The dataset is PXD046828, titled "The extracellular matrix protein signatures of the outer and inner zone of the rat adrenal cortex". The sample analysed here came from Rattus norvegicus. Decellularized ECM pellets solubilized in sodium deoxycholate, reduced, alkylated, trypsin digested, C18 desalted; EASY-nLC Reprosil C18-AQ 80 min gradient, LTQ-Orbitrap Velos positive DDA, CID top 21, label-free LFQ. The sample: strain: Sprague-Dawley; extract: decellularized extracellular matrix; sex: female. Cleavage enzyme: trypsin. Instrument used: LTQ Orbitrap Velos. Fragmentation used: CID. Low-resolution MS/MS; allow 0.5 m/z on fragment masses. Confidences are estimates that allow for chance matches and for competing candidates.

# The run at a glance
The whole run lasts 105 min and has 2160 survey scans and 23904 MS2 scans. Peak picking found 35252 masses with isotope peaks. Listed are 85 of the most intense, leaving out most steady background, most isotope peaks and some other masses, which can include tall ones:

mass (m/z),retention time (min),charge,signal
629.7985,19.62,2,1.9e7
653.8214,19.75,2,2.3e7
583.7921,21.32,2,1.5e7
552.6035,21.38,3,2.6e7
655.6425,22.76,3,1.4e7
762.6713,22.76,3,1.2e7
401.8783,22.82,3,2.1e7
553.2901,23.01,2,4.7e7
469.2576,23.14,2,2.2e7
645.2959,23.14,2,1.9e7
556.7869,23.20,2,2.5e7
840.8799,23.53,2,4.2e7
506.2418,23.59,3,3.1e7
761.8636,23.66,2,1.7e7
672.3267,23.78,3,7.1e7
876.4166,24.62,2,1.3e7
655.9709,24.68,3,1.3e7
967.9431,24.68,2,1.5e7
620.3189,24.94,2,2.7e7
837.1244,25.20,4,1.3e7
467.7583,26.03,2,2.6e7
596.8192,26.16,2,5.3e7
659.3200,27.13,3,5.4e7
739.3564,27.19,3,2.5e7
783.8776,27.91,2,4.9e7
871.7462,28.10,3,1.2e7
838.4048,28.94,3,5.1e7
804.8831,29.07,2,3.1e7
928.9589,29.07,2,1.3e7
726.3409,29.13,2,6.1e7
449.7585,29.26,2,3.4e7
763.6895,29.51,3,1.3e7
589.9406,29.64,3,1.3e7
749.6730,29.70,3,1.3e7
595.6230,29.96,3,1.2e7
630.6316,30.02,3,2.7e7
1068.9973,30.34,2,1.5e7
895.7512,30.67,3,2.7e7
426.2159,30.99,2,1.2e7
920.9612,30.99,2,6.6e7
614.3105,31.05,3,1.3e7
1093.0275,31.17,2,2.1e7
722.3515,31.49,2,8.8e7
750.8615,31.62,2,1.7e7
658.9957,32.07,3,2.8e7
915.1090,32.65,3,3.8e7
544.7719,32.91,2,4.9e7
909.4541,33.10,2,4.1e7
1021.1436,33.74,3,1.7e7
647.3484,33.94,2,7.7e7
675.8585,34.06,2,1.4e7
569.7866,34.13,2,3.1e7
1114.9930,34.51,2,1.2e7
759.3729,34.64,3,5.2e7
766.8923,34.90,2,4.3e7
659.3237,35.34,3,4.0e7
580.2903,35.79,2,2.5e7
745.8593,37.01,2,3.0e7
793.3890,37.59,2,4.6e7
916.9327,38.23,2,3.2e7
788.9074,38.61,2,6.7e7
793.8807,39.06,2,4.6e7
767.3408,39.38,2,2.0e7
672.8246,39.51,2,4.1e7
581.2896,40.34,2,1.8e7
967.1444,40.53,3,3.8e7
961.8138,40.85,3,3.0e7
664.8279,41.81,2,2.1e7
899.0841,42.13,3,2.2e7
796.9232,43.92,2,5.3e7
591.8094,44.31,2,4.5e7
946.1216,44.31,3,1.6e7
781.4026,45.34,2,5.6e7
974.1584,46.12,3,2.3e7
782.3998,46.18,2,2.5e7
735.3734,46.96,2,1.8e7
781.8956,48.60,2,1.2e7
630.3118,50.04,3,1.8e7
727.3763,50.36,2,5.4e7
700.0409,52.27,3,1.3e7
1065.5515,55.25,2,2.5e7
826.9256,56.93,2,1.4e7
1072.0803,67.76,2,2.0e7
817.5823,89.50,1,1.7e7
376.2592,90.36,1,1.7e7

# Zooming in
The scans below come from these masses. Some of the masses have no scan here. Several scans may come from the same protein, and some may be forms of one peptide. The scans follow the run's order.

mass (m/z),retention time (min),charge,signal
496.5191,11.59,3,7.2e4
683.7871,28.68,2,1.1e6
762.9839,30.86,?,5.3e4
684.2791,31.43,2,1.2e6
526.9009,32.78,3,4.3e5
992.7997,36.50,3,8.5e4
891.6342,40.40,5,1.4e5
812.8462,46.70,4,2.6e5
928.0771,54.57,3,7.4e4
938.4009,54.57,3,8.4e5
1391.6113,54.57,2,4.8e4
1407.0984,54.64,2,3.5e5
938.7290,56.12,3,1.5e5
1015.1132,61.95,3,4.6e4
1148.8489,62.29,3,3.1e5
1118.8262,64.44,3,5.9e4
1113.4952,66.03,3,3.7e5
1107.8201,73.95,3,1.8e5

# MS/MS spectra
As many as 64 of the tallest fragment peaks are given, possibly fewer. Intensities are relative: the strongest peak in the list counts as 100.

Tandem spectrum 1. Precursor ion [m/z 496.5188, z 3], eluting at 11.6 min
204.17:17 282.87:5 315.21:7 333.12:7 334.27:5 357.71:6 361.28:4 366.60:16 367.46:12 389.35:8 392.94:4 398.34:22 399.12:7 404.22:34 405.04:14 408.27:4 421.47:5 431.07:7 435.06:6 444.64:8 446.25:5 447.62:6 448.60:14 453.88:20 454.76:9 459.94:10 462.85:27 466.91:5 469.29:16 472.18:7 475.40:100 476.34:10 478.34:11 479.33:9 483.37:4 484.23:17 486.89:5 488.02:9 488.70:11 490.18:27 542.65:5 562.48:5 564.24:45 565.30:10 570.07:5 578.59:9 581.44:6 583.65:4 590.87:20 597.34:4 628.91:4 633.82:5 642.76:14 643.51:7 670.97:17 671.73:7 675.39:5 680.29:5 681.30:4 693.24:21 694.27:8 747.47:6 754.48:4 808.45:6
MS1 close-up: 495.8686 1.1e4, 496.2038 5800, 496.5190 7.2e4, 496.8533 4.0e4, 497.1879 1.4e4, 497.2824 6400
Putative peptide: M(ox)C(cam)KDEDEC(cam)AEGK, 99%
Source protein: Fibrillin-1 (Fbn1, A6HPX0)
Interpreted peaks:
y5: 564.24
y4: 404.22
b7++: 462.85
b6++: 398.34
y6: 693.24
b7-H2O++: 453.88
y10++: 590.87
y11++: 670.97
y2: 204.17
y8++: 469.29
b10++: 642.76
y5 13C: 565.30
b9++: 578.59
y6 13C: 694.27
y3-H2O: 315.21
y3: 333.12
y7: 808.45
b8++: 542.65
b5: 680.29
a3: 408.27

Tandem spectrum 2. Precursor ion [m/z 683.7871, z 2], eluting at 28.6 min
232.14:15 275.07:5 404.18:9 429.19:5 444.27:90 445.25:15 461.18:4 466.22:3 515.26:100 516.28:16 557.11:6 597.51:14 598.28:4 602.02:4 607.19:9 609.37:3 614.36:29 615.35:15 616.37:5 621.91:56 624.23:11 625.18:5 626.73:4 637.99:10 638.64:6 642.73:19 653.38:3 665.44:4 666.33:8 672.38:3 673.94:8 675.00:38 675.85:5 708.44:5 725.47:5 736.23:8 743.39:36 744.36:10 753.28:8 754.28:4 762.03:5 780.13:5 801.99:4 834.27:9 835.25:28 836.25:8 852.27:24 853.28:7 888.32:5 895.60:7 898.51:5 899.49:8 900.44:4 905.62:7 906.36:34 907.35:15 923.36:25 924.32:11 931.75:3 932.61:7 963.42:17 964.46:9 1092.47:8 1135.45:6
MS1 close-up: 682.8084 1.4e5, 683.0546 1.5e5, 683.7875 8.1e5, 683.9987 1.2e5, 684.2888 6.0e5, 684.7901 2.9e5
Putative peptide: C(cam)NEGYEVAPDGR, 99%
Source protein: Fibrillin-1 (Fbn1, A6HPX0)
Interpreted peaks:
y5: 515.26
y4: 444.27
p-H2O++: 675.00
y7: 743.39
y8: 906.36
y6: 614.36
b7-NH3: 835.25
b8: 923.36
b7: 852.27
y9: 963.42
y5 13C: 516.28
y4 13C: 445.25
y2: 232.14
y6 13C: 615.35
y8 13C: 907.35
b8 13C: 924.32
b5: 624.23
y7 13C: 744.36
y9 13C: 964.46
b7-H2O: 834.27
b3: 404.18
b5-NH3: 607.19
b6-NH3: 736.23
y10: 1092.47
b6: 753.28
b7-NH3 13C: 836.25
b7 13C: 853.28
b10: 1135.45
b5 13C: 625.18
b2: 275.07
b4: 461.18
b6 13C: 754.28

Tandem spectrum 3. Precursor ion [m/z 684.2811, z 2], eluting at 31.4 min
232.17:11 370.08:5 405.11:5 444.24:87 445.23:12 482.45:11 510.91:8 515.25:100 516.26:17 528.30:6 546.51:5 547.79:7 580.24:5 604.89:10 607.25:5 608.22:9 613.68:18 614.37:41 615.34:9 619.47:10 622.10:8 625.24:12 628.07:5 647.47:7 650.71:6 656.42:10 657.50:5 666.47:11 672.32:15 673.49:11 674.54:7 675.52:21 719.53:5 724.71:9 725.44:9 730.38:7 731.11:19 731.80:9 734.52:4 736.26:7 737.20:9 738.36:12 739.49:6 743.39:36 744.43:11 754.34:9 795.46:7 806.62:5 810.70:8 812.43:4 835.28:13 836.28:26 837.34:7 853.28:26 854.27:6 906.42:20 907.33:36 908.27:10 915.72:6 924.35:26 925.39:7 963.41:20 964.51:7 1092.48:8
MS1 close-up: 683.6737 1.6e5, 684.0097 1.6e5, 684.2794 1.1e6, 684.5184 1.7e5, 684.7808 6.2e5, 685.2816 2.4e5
Compared with scan 2, this peptide measures about 0.99 Da heavier. The peaks in common include that scan's y2, y4, y5, y6, y7, y8, y9 and y10.
Putative peptide: C(cam)N(deam)EGYEVAPDGR, 99%
Source protein: Fibrillin-1 (Fbn1, A6HPX0)
Interpreted peaks:
y5: 515.25
y4: 444.24
y6: 614.37
y7: 743.39
b8-NH3: 907.33
b7: 853.28
b8: 924.35
b7-NH3: 836.28
p-H2O++: 675.52
y9: 963.41
y8: 906.42
y5 13C: 516.26
b7-H2O: 835.28
b5: 625.24
y4 13C: 445.23
y9++: 482.45
y2: 232.17
y7 13C: 744.43
b8-NH3 13C: 908.27
b6-NH3: 737.20
b5-NH3: 608.22
b6: 754.34
y6 13C: 615.34
y10: 1092.48
y9 13C: 964.51
b6-H2O: 736.26
b8 13C: 925.39
b7-NH3 13C: 837.34
b7 13C: 854.27
b5-H2O: 607.25
b3: 405.11

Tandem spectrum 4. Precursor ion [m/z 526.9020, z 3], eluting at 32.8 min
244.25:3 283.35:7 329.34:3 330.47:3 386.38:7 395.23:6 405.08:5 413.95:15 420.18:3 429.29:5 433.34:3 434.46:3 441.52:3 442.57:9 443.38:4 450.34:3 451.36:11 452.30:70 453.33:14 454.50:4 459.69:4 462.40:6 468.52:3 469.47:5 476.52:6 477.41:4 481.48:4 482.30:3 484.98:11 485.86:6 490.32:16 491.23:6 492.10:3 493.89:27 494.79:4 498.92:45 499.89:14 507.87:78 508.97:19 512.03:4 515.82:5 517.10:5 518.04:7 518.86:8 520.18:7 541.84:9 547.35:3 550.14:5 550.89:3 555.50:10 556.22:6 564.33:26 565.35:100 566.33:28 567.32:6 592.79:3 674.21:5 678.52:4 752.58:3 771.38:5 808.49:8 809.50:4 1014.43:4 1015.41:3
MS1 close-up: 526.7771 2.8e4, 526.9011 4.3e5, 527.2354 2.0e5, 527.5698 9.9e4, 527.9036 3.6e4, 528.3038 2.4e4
Putative peptide: no confident match

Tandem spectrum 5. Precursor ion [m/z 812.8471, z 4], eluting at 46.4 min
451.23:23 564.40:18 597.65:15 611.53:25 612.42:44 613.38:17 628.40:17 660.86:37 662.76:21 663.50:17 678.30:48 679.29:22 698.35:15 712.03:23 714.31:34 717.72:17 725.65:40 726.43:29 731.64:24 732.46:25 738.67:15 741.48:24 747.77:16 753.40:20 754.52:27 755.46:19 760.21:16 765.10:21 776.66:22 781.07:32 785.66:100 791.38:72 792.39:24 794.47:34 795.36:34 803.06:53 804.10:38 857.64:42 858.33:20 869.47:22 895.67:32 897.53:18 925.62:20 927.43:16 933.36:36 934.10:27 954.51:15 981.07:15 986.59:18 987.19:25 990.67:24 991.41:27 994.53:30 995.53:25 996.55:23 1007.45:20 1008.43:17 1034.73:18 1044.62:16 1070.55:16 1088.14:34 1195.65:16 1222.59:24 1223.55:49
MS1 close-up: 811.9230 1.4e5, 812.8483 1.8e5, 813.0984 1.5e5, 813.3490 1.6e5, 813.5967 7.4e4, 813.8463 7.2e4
Putative peptide: C(cam)PPGFTQHHTAC(cam)IDNNEC(cam)TSEINLC(cam)GSK picked at isotope +1, 80%; or C(cam)PPGFTQHHTAC(cam)IDN(deam)NEC(cam)TSEINLC(cam)GSK, 5%; or C(cam)PPGFTQ(deam)HHTAC(cam)IDNNEC(cam)TSEINLC(cam)GSK, 5%
Source protein: Fibrillin-1 (Fbn1, A6HPX0)
Interpreted peaks, assuming the first:
y7: 791.38
b14-H2O++: 803.06
y6: 678.30
b17+++: 660.86
b24+++: 933.36
b18+++: 714.31
b23+++: 895.67
b13++: 754.52
y7 13C: 792.39
b17++: 990.67
y4: 451.23
y6 13C: 679.29
y9 or y17++: 1007.45
y5: 564.40
y16++: 927.43
b18++: 1070.55

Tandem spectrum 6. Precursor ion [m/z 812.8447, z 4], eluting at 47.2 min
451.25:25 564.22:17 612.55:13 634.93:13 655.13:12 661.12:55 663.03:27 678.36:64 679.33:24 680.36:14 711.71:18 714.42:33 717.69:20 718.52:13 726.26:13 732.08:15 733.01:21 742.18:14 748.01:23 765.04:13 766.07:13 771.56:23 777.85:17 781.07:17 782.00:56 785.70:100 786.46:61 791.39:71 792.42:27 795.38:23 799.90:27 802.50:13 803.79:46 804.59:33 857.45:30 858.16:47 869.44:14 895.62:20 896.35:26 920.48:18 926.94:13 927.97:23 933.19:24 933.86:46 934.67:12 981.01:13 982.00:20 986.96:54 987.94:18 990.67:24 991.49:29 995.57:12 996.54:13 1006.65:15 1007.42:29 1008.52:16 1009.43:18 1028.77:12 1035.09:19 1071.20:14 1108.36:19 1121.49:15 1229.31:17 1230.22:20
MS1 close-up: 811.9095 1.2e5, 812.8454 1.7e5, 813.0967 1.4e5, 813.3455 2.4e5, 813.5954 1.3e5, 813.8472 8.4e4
Putative peptide: C(cam)PPGFTQHHTAC(cam)IDN(deam)NEC(cam)TSEINLC(cam)GSK, 50%; or C(cam)PPGFTQ(deam)HHTAC(cam)IDNNEC(cam)TSEINLC(cam)GSK, 15%; or C(cam)PPGFTQHHTAC(cam)IDNN(deam)EC(cam)TSEINLC(cam)GSK, 15%
Source protein: Fibrillin-1 (Fbn1, A6HPX0), if the peptide is right
Interpreted peaks, assuming the first:
y7: 791.39
y6: 678.36
b17+++: 661.12
b25+++: 986.96
b18+++: 714.42
y9: 1007.42
y7 13C: 792.42
y4: 451.25
y6 13C: 679.33
y16++: 927.97
y10: 1108.36
y8: 920.48
y5: 564.22
y9 13C: 1008.52
b19++: 1121.49
b15++: 869.44
b18++: 1071.20
y11++: 634.93

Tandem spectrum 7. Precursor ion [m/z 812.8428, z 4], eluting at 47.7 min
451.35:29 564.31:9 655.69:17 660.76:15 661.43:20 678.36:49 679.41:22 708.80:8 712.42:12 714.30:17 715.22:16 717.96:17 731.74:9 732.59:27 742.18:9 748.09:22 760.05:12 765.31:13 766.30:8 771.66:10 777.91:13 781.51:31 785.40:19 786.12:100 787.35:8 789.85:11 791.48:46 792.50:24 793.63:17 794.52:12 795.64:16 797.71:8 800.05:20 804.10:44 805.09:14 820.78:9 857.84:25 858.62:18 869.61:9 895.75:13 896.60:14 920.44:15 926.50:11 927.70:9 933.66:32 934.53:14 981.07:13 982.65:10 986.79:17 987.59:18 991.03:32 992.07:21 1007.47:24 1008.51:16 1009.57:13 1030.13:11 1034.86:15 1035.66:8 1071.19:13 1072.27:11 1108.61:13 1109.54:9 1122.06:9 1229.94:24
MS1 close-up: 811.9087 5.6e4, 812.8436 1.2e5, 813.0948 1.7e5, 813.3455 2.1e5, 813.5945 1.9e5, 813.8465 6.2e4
Putative peptide: C(cam)PPGFTQHHTAC(cam)IDN(deam)NEC(cam)TSEINLC(cam)GSK, 45%; or C(cam)PPGFTQ(deam)HHTAC(cam)IDNNEC(cam)TSEINLC(cam)GSK, 20%; or C(cam)PPGFTQHHTAC(cam)IDNN(deam)EC(cam)TSEINLC(cam)GSK, 20%
Source protein: Fibrillin-1 (Fbn1, A6HPX0)
Interpreted peaks, assuming the first:
y6: 678.36
y7: 791.48
b24+++: 933.66
b17++: 991.03
y4: 451.35
y7 13C: 792.50
y9: 1007.47
y6 13C: 679.41
y9 13C: 1008.51
y8: 920.44
y10: 1108.61
b18++: 1071.19
b16++: 926.50
y5: 564.31
b15++: 869.61
y10 13C: 1109.54

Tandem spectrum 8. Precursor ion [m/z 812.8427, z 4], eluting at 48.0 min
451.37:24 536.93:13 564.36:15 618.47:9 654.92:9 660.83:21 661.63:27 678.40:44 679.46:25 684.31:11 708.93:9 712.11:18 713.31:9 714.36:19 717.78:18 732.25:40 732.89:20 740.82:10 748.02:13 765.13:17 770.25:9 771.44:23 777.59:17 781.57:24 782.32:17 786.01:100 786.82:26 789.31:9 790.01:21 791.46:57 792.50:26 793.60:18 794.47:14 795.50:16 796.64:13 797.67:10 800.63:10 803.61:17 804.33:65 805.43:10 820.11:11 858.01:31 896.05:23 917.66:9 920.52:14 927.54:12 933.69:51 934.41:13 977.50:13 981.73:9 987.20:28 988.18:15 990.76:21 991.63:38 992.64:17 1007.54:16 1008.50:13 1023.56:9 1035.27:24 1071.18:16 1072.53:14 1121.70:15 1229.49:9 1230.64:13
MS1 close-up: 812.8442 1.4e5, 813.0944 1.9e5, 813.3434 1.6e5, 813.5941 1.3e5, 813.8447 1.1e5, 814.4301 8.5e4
Putative peptide: C(cam)PPGFTQ(deam)HHTAC(cam)IDNNEC(cam)TSEINLC(cam)GSK, 50%; or C(cam)PPGFTQHHTAC(cam)IDN(deam)NEC(cam)TSEINLC(cam)GSK, 15%; or C(cam)PPGFTQHHTAC(cam)IDNN(deam)EC(cam)TSEINLC(cam)GSK, 15%
Source protein: Fibrillin-1 (Fbn1, A6HPX0), if the peptide is right
Interpreted peaks, assuming the first:
y7: 791.46
b24+++: 933.69
y6: 678.40
b22+++: 858.01
y7 13C: 792.50
y6 13C: 679.46
y4: 451.37
y9 or y17++: 1007.54
b18++: 1071.18
b19++: 1121.70
y5: 564.36
y8: 920.52
y21++: 1230.64
y16++: 927.54
b7: 789.31
b21++: 1229.49

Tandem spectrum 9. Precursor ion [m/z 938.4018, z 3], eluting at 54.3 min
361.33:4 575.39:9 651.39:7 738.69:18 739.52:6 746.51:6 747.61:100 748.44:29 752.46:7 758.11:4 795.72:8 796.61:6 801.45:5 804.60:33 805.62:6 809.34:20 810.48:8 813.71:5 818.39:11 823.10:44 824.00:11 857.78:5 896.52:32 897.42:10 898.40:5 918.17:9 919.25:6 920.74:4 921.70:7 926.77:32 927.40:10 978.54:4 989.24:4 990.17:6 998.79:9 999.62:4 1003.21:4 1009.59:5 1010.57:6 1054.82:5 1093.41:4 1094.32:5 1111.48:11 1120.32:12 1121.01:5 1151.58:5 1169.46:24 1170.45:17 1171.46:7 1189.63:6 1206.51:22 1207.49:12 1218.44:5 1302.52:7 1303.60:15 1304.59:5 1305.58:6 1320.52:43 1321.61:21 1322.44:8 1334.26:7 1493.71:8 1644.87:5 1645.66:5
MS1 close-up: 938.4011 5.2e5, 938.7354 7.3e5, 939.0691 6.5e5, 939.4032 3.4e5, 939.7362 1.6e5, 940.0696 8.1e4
Putative peptide: TC(cam)VDVNEC(cam)DLNPNIC(cam)LSGTC(cam)ENTK, 99%
Source protein: Fibrillin-1 (Fbn1, A6HPX0)
Interpreted peaks:
y13++: 747.61
b14++: 823.10
b11: 1320.52
y14++: 804.60
y8: 896.52
y10 or y20++: 1169.46
b10: 1206.51
b11 13C: 1321.61
y7: 809.34
y13-H2O++ or y13-NH3++: 738.69
b11-NH3: 1303.60
b10 13C: 1207.49
y19++: 1120.32
b7: 818.39
y8 13C: 897.42
y17++: 998.79
b5: 575.39
y16++: 918.17
y7 13C: 810.48
y13: 1493.71
y5: 651.39
b11-H2O: 1302.52
b23++: 1334.26
y6: 752.46
y9: 1009.59
b11-NH3 13C: 1304.59
y10-H2O: 1151.58
b14: 1644.87
b9: 1093.41
b8: 978.54

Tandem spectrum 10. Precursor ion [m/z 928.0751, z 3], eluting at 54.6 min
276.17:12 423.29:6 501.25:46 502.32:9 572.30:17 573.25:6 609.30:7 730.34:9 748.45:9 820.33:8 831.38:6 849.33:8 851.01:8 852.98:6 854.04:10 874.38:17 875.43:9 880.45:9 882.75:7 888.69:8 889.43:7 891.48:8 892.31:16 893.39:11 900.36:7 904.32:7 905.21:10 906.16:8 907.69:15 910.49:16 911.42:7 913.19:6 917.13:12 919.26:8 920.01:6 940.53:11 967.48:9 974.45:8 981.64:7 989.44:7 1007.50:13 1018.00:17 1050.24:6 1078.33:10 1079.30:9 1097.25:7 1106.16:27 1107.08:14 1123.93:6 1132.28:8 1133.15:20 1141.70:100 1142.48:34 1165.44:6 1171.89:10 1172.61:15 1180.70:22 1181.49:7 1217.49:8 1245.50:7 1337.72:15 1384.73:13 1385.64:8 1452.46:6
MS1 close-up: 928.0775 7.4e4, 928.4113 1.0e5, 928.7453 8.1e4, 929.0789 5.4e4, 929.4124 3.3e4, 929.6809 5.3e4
Putative peptide: TGYTPDITGTAC(cam)VDLNEC(cam)NQAPKPC(cam), 99%
Source protein: Fibrillin-1 (Fbn1, A6HPX0)
Interpreted peaks:
b21++: 1141.70
y4: 501.25
b20++: 1106.16
y21++: 1180.70
y5: 572.30
y18++: 1018.00
b13: 1337.72
b10: 1007.50
y2: 276.17
b17++: 905.21
b7-H2O: 730.34
y17++: 967.48
y4 13C: 502.32
b7: 748.45
y20++: 1132.28
y10: 1217.49
y8: 974.45
b8: 849.33
y15++: 888.69
y10++: 609.30
b10-H2O: 989.44
b9-NH3: 889.43
y14++: 852.98
y5 13C: 573.25
b4: 423.29

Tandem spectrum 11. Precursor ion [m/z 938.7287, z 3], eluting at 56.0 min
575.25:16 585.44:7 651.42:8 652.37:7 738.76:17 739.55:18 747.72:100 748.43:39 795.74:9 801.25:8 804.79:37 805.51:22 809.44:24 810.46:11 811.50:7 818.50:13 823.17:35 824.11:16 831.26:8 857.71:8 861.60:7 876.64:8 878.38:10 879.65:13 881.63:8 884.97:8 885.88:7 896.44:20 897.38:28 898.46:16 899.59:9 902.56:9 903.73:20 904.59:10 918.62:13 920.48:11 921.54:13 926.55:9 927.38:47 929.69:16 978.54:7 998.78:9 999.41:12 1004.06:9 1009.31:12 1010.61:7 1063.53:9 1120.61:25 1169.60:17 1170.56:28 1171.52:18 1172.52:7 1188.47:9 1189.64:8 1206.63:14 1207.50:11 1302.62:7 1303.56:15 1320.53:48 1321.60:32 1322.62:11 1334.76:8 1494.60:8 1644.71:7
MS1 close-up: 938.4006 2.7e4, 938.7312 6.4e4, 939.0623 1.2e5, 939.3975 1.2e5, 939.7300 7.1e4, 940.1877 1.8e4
Compared with scan 9, this peptide measures about 0.98 Da heavier. Recurring here: scan 9's b23++, y5, y7, y8, y9, y13++, y14++ and y19++.
Putative peptide: TC(cam)VDVNEC(cam)DLNPN(deam)IC(cam)LSGTC(cam)ENTK, 75%; or TC(cam)VDVNEC(cam)DLNPNIC(cam)LSGTC(cam)EN(deam)TK, 15%
Source protein: Fibrillin-1 (Fbn1, A6HPX0)
Interpreted peaks, assuming the first:
y13++: 747.72
b11: 1320.53
y14++: 804.79
b14++: 823.17
b11 13C: 1321.60
y19++: 1120.61
y7: 809.44
y8: 896.44
b15++: 903.73
y10: 1169.60
b5: 575.25
b11-NH3: 1303.56
b10: 1206.63
b7: 818.50
y17++: 999.41
y9: 1009.31
y7 13C: 810.46
b10 13C: 1207.50
y8-H2O: 878.38
y18++: 1063.53
b10-H2O: 1188.47
y5: 651.42
b10-H2O 13C: 1189.64
b7-NH3: 801.25
y13: 1494.60
b23++: 1334.76
y15++: 861.60
b8: 978.54
y10++: 585.44
b11-H2O: 1302.62

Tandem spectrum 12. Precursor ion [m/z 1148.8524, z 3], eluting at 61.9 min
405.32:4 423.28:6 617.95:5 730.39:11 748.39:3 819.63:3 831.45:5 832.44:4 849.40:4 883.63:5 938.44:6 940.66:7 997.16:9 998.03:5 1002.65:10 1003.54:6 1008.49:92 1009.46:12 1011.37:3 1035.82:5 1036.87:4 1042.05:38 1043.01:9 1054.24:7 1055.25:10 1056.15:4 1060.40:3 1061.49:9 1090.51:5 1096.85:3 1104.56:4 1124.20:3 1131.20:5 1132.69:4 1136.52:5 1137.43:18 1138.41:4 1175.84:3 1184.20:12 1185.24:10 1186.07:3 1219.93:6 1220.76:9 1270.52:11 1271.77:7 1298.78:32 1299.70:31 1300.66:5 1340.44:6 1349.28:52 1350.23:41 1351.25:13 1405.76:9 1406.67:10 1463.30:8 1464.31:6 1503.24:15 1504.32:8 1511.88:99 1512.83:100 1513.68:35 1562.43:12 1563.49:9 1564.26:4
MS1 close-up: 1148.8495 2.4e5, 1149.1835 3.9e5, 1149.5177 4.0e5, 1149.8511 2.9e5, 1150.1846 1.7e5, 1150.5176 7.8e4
Against scan 10, this peptide measures about 662.33 Da heavier. Shared peaks include that scan's b4, b7 and b8. Moved by the same mass, divided by the ion's charge: scan 10's y2 to 938.44 (y7 here), y10++ to 940.66 (y15++ here), y14++ to 1184.20 (y19++ here), y17++ to 1298.78 (y22++ here), y18++ to 1349.28 (y23++ here).
Putative peptide: TGYTPDITGTAC(cam)VDLNEC(cam)NQAPKPC(cam)NFIC(cam)K, 99%
Source protein: Fibrillin-1 (Fbn1, A6HPX0)
Interpreted peaks:
y26++: 1511.88
y26+++: 1008.49
y23++: 1349.28
b19++ or y27+++: 1042.05
y22++: 1298.78
y19++: 1184.20
y27++: 1562.43
b7-H2O or y18-H2O+++: 730.39
y21++: 1270.52
b11-NH3: 1061.49
y16++: 997.16
y24++: 1405.76
y25++: 1463.30
y15++: 940.66
b4: 423.28
y7: 938.44
y10++: 617.95
y14++: 883.63
b21-H2O++: 1132.69
b8: 849.40
b4-H2O: 405.32
b7: 748.39
b11-H2O: 1060.40

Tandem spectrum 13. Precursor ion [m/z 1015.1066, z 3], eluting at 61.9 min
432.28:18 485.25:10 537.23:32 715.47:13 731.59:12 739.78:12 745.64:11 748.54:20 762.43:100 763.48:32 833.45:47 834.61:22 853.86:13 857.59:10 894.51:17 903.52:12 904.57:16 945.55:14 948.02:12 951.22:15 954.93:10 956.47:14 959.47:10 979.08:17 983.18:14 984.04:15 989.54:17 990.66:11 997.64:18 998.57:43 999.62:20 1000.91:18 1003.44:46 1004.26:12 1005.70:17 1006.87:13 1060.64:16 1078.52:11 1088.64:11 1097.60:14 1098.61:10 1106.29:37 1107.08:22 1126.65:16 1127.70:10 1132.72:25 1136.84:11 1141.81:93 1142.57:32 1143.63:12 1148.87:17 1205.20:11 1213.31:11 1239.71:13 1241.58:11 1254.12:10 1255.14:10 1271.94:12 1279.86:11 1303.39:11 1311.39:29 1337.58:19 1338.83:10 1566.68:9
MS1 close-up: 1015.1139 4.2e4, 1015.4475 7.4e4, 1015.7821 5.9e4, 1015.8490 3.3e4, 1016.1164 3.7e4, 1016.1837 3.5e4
Against scan 10, the neutral mass is about 261.09 Da heavier. Shared peaks include that scan's b7, b13, b20++ and b21++. Shifted by that mass, divided by the ion's charge: scan 10's y2 to 537.23 (y4 here), y4 to 762.43 (y6 here), y5 to 833.45 (y7 here), y18++ to 1148.87 (y20++ here), y21++ to 1311.39 (y23++ here).
Putative peptide: TGYTPDITGTAC(cam)VDLNEC(cam)NQAPKPC(cam)NF, 90%
Source protein: Fibrillin-1 (Fbn1, A6HPX0)
Interpreted peaks:
y6: 762.43
b21++: 1141.81
y7: 833.45
b20++: 1106.29
y6 13C: 763.48
y4: 537.23
y23++: 1311.39
b21-H2O++: 1132.72
y7 13C: 834.61
b7: 748.54
b13: 1337.58
y20++: 1148.87
b10-H2O: 989.54
y14++: 853.86
y15++: 903.52
b10-H2O 13C: 990.66
y21++: 1205.20
b11: 1078.52

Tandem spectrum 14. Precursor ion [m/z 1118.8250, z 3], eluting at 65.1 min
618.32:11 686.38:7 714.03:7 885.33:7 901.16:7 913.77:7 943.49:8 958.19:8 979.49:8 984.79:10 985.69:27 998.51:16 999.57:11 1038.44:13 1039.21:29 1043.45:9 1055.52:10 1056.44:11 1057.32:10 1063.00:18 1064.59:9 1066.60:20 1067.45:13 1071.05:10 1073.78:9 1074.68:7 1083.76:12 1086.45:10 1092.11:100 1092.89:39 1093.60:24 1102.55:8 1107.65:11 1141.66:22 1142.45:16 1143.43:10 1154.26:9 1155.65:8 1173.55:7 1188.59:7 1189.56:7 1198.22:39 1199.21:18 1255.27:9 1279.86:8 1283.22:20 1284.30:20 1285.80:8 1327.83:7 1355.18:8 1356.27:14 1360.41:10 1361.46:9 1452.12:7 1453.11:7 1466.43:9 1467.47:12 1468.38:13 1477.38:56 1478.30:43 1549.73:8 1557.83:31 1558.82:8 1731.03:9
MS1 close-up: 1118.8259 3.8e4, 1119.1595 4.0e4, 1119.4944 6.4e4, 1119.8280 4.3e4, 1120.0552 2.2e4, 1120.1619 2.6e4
Putative peptide: QIC(cam)PFGSGIIVGPDDSAVDM(ox)DEC(cam)KEPDVC(cam)K, 90%
Source protein: Fibrillin-1 (Fbn1, A6HPX0)
Interpreted peaks:
y19++: 1092.11
y27++: 1477.38
y21++: 1198.22
y20++: 1141.66
y23++: 1283.22
y27-H2O++: 1468.38
b10-NH3: 1056.44
y5: 618.32
b10-H2O: 1055.52
b11-NH3: 1155.65
b9-NH3: 943.49
y25++: 1355.18
y11++: 714.03
b6-NH3: 686.38

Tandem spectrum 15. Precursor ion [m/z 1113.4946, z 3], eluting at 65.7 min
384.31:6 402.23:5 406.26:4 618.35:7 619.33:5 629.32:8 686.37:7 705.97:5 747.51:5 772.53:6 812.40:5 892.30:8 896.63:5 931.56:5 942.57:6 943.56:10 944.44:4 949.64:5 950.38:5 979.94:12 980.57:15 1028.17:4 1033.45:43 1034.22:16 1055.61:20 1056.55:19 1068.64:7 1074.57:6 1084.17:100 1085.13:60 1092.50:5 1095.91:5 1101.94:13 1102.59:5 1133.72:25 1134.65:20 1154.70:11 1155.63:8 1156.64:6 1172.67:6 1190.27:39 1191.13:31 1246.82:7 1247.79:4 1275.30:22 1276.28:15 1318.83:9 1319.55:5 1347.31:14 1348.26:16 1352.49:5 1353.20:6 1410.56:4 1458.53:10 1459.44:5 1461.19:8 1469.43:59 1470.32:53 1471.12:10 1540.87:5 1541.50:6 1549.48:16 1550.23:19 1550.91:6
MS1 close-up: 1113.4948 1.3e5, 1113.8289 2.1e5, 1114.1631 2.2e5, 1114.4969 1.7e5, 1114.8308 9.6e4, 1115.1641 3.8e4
Against scan 14, the neutral mass is about 15.99 Da lighter. Moved by the same mass, divided by the ion's charge: that scan's y11++ to 705.97, y19++ to 1084.17, y20++ to 1133.72, y21++ to 1190.27, y23++ to 1275.30.
Putative peptide: QIC(cam)PFGSGIIVGPDDSAVDMDEC(cam)KEPDVC(cam)K, 99%
Source protein: Fibrillin-1 (Fbn1, A6HPX0)
Interpreted peaks:
y19++: 1084.17
y27++: 1469.43
y28+++: 1033.45
y21++: 1190.27
y20++: 1133.72
y23++: 1275.30
y18++ or b10-H2O: 1055.61
y28++: 1549.48
y25++: 1347.31
y27+++: 979.94
b11-H2O: 1154.70
b9-NH3: 943.56
b27-H2O++ or b27-NH3++: 1458.53
y24++: 1318.83
b5-NH3: 629.32
b6-NH3: 686.37
y22++: 1246.82
b3-H2O: 384.31
b11: 1172.67
b9-H2O: 942.57
b3: 402.23
y16++: 949.64
y11++: 705.97
y6: 747.51
y3: 406.26
b9-NH3 13C: 944.44
y11: 1410.56

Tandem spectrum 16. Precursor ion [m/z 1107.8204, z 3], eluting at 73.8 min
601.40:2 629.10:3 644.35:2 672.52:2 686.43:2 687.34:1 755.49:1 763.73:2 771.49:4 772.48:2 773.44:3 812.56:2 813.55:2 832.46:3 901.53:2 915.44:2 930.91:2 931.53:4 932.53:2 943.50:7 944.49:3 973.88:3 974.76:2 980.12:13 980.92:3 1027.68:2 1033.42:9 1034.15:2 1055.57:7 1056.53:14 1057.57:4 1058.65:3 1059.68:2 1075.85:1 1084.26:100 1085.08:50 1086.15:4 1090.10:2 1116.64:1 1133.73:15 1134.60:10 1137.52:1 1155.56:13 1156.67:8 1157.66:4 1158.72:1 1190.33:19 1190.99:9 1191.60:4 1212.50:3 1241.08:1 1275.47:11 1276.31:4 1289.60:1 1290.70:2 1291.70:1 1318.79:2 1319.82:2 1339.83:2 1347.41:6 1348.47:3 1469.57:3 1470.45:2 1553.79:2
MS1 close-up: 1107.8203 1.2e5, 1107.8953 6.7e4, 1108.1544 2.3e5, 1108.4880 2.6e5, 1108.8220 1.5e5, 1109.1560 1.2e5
Relative to scan 15, this peptide measures about 17.02 Da lighter. Shared peaks include that scan's y19++, y20++, y21++, y23++, y24++, y25++, y27+++ and y28+++. Shifted by that mass: that scan's b11 to 1155.56.
Putative peptide: (pyro)-QIC(cam)PFGSGIIVGPDDSAVDMDEC(cam)KEPDVC(cam)K, 90%
Source protein: Fibrillin-1 (Fbn1, A6HPX0)
Interpreted peaks:
y19++: 1084.26
y21++: 1190.33
y20++: 1133.73
b10: 1056.53
b11: 1155.56
y27+++: 980.12
y23++: 1275.47
y28+++: 1033.42
b11 13C: 1156.67
y18++: 1055.57
b9: 943.50
y25++: 1347.41
b10 13C: 1057.57
b5: 629.10
b7: 773.44
b9 13C: 944.49
b12: 1212.50
y24++: 1318.79
b6: 686.43

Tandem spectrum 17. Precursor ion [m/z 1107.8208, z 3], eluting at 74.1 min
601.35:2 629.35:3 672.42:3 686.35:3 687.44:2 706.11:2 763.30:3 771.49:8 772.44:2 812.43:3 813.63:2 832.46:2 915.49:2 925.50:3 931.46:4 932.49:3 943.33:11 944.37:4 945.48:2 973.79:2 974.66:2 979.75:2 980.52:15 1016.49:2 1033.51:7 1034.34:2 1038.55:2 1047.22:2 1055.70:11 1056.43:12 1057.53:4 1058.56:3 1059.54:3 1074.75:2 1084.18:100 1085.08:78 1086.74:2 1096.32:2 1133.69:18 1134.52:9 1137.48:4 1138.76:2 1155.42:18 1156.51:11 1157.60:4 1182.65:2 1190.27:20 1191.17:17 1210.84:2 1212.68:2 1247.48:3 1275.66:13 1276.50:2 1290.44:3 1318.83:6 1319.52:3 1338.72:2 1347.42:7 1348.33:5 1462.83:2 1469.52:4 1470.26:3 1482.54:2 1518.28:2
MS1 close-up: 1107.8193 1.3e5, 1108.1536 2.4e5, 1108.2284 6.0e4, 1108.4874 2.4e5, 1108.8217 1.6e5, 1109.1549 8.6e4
The same precursor as scan 16 and at about the same time. The peaks in common include that scan's b9, b10, b11, y18++, y19++, y20++, y21++ and y24++.
Putative peptide: (pyro)-QIC(cam)PFGSGIIVGPDDSAVDMDEC(cam)KEPDVC(cam)K, 90%
Source protein: Fibrillin-1 (Fbn1, A6HPX0)
Interpreted peaks:
y19++: 1084.18
y21++: 1190.27
b11: 1155.42
y20++: 1133.69
b10: 1056.43
b11 13C: 1156.51
b9: 943.33
y18++: 1055.70
y24++: 1318.83
b9 13C: 944.37
b10 13C: 1057.53
b11-H2O: 1137.48
b5: 629.35
y12++: 763.30
b6: 686.35
b10-H2O: 1038.55

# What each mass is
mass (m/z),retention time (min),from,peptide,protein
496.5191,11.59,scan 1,M(ox)C(cam)KDEDEC(cam)AEGK,Fbn1
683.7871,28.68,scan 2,C(cam)NEGYEVAPDGR,Fbn1
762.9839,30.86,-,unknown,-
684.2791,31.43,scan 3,C(cam)N(deam)EGYEVAPDGR,Fbn1
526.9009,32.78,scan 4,unknown,-
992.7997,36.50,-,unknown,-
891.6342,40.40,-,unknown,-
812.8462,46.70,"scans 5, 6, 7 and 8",C(cam)PPGFTQHHTAC(cam)IDNNEC(cam)TSEINLC(cam)GSK picked at isotope +1 (uncertain),Fbn1
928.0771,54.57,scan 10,TGYTPDITGTAC(cam)VDLNEC(cam)NQAPKPC(cam),Fbn1
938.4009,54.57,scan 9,TC(cam)VDVNEC(cam)DLNPNIC(cam)LSGTC(cam)ENTK,Fbn1
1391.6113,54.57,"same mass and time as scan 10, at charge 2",TGYTPDITGTAC(cam)VDLNEC(cam)NQAPKPC(cam),Fbn1
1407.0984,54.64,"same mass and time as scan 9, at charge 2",TC(cam)VDVNEC(cam)DLNPNIC(cam)LSGTC(cam)ENTK,Fbn1
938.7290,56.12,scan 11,TC(cam)VDVNEC(cam)DLNPN(deam)IC(cam)LSGTC(cam)ENTK (site uncertain),Fbn1
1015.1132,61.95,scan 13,TGYTPDITGTAC(cam)VDLNEC(cam)NQAPKPC(cam)NF,Fbn1
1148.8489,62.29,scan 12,TGYTPDITGTAC(cam)VDLNEC(cam)NQAPKPC(cam)NFIC(cam)K,Fbn1
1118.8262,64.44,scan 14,QIC(cam)PFGSGIIVGPDDSAVDM(ox)DEC(cam)KEPDVC(cam)K,Fbn1
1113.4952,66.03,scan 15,QIC(cam)PFGSGIIVGPDDSAVDMDEC(cam)KEPDVC(cam)K,Fbn1
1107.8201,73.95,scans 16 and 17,(pyro)-QIC(cam)PFGSGIIVGPDDSAVDMDEC(cam)KEPDVC(cam)K,Fbn1

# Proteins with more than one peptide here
- Scans 1, 2, 3, 5, 7, 9, 10, 11, 12, 13, 14, 15, 16 and 17: 8 peptides of Fibrillin-1 (Fbn1, A6HPX0). These scans cover residues 1278-1301, 1959-1970, 2110-2139, 2245-2256, 2432-2461 and 2512-2539 of its 2872 residues. Scans 6 and 8 may belong here too.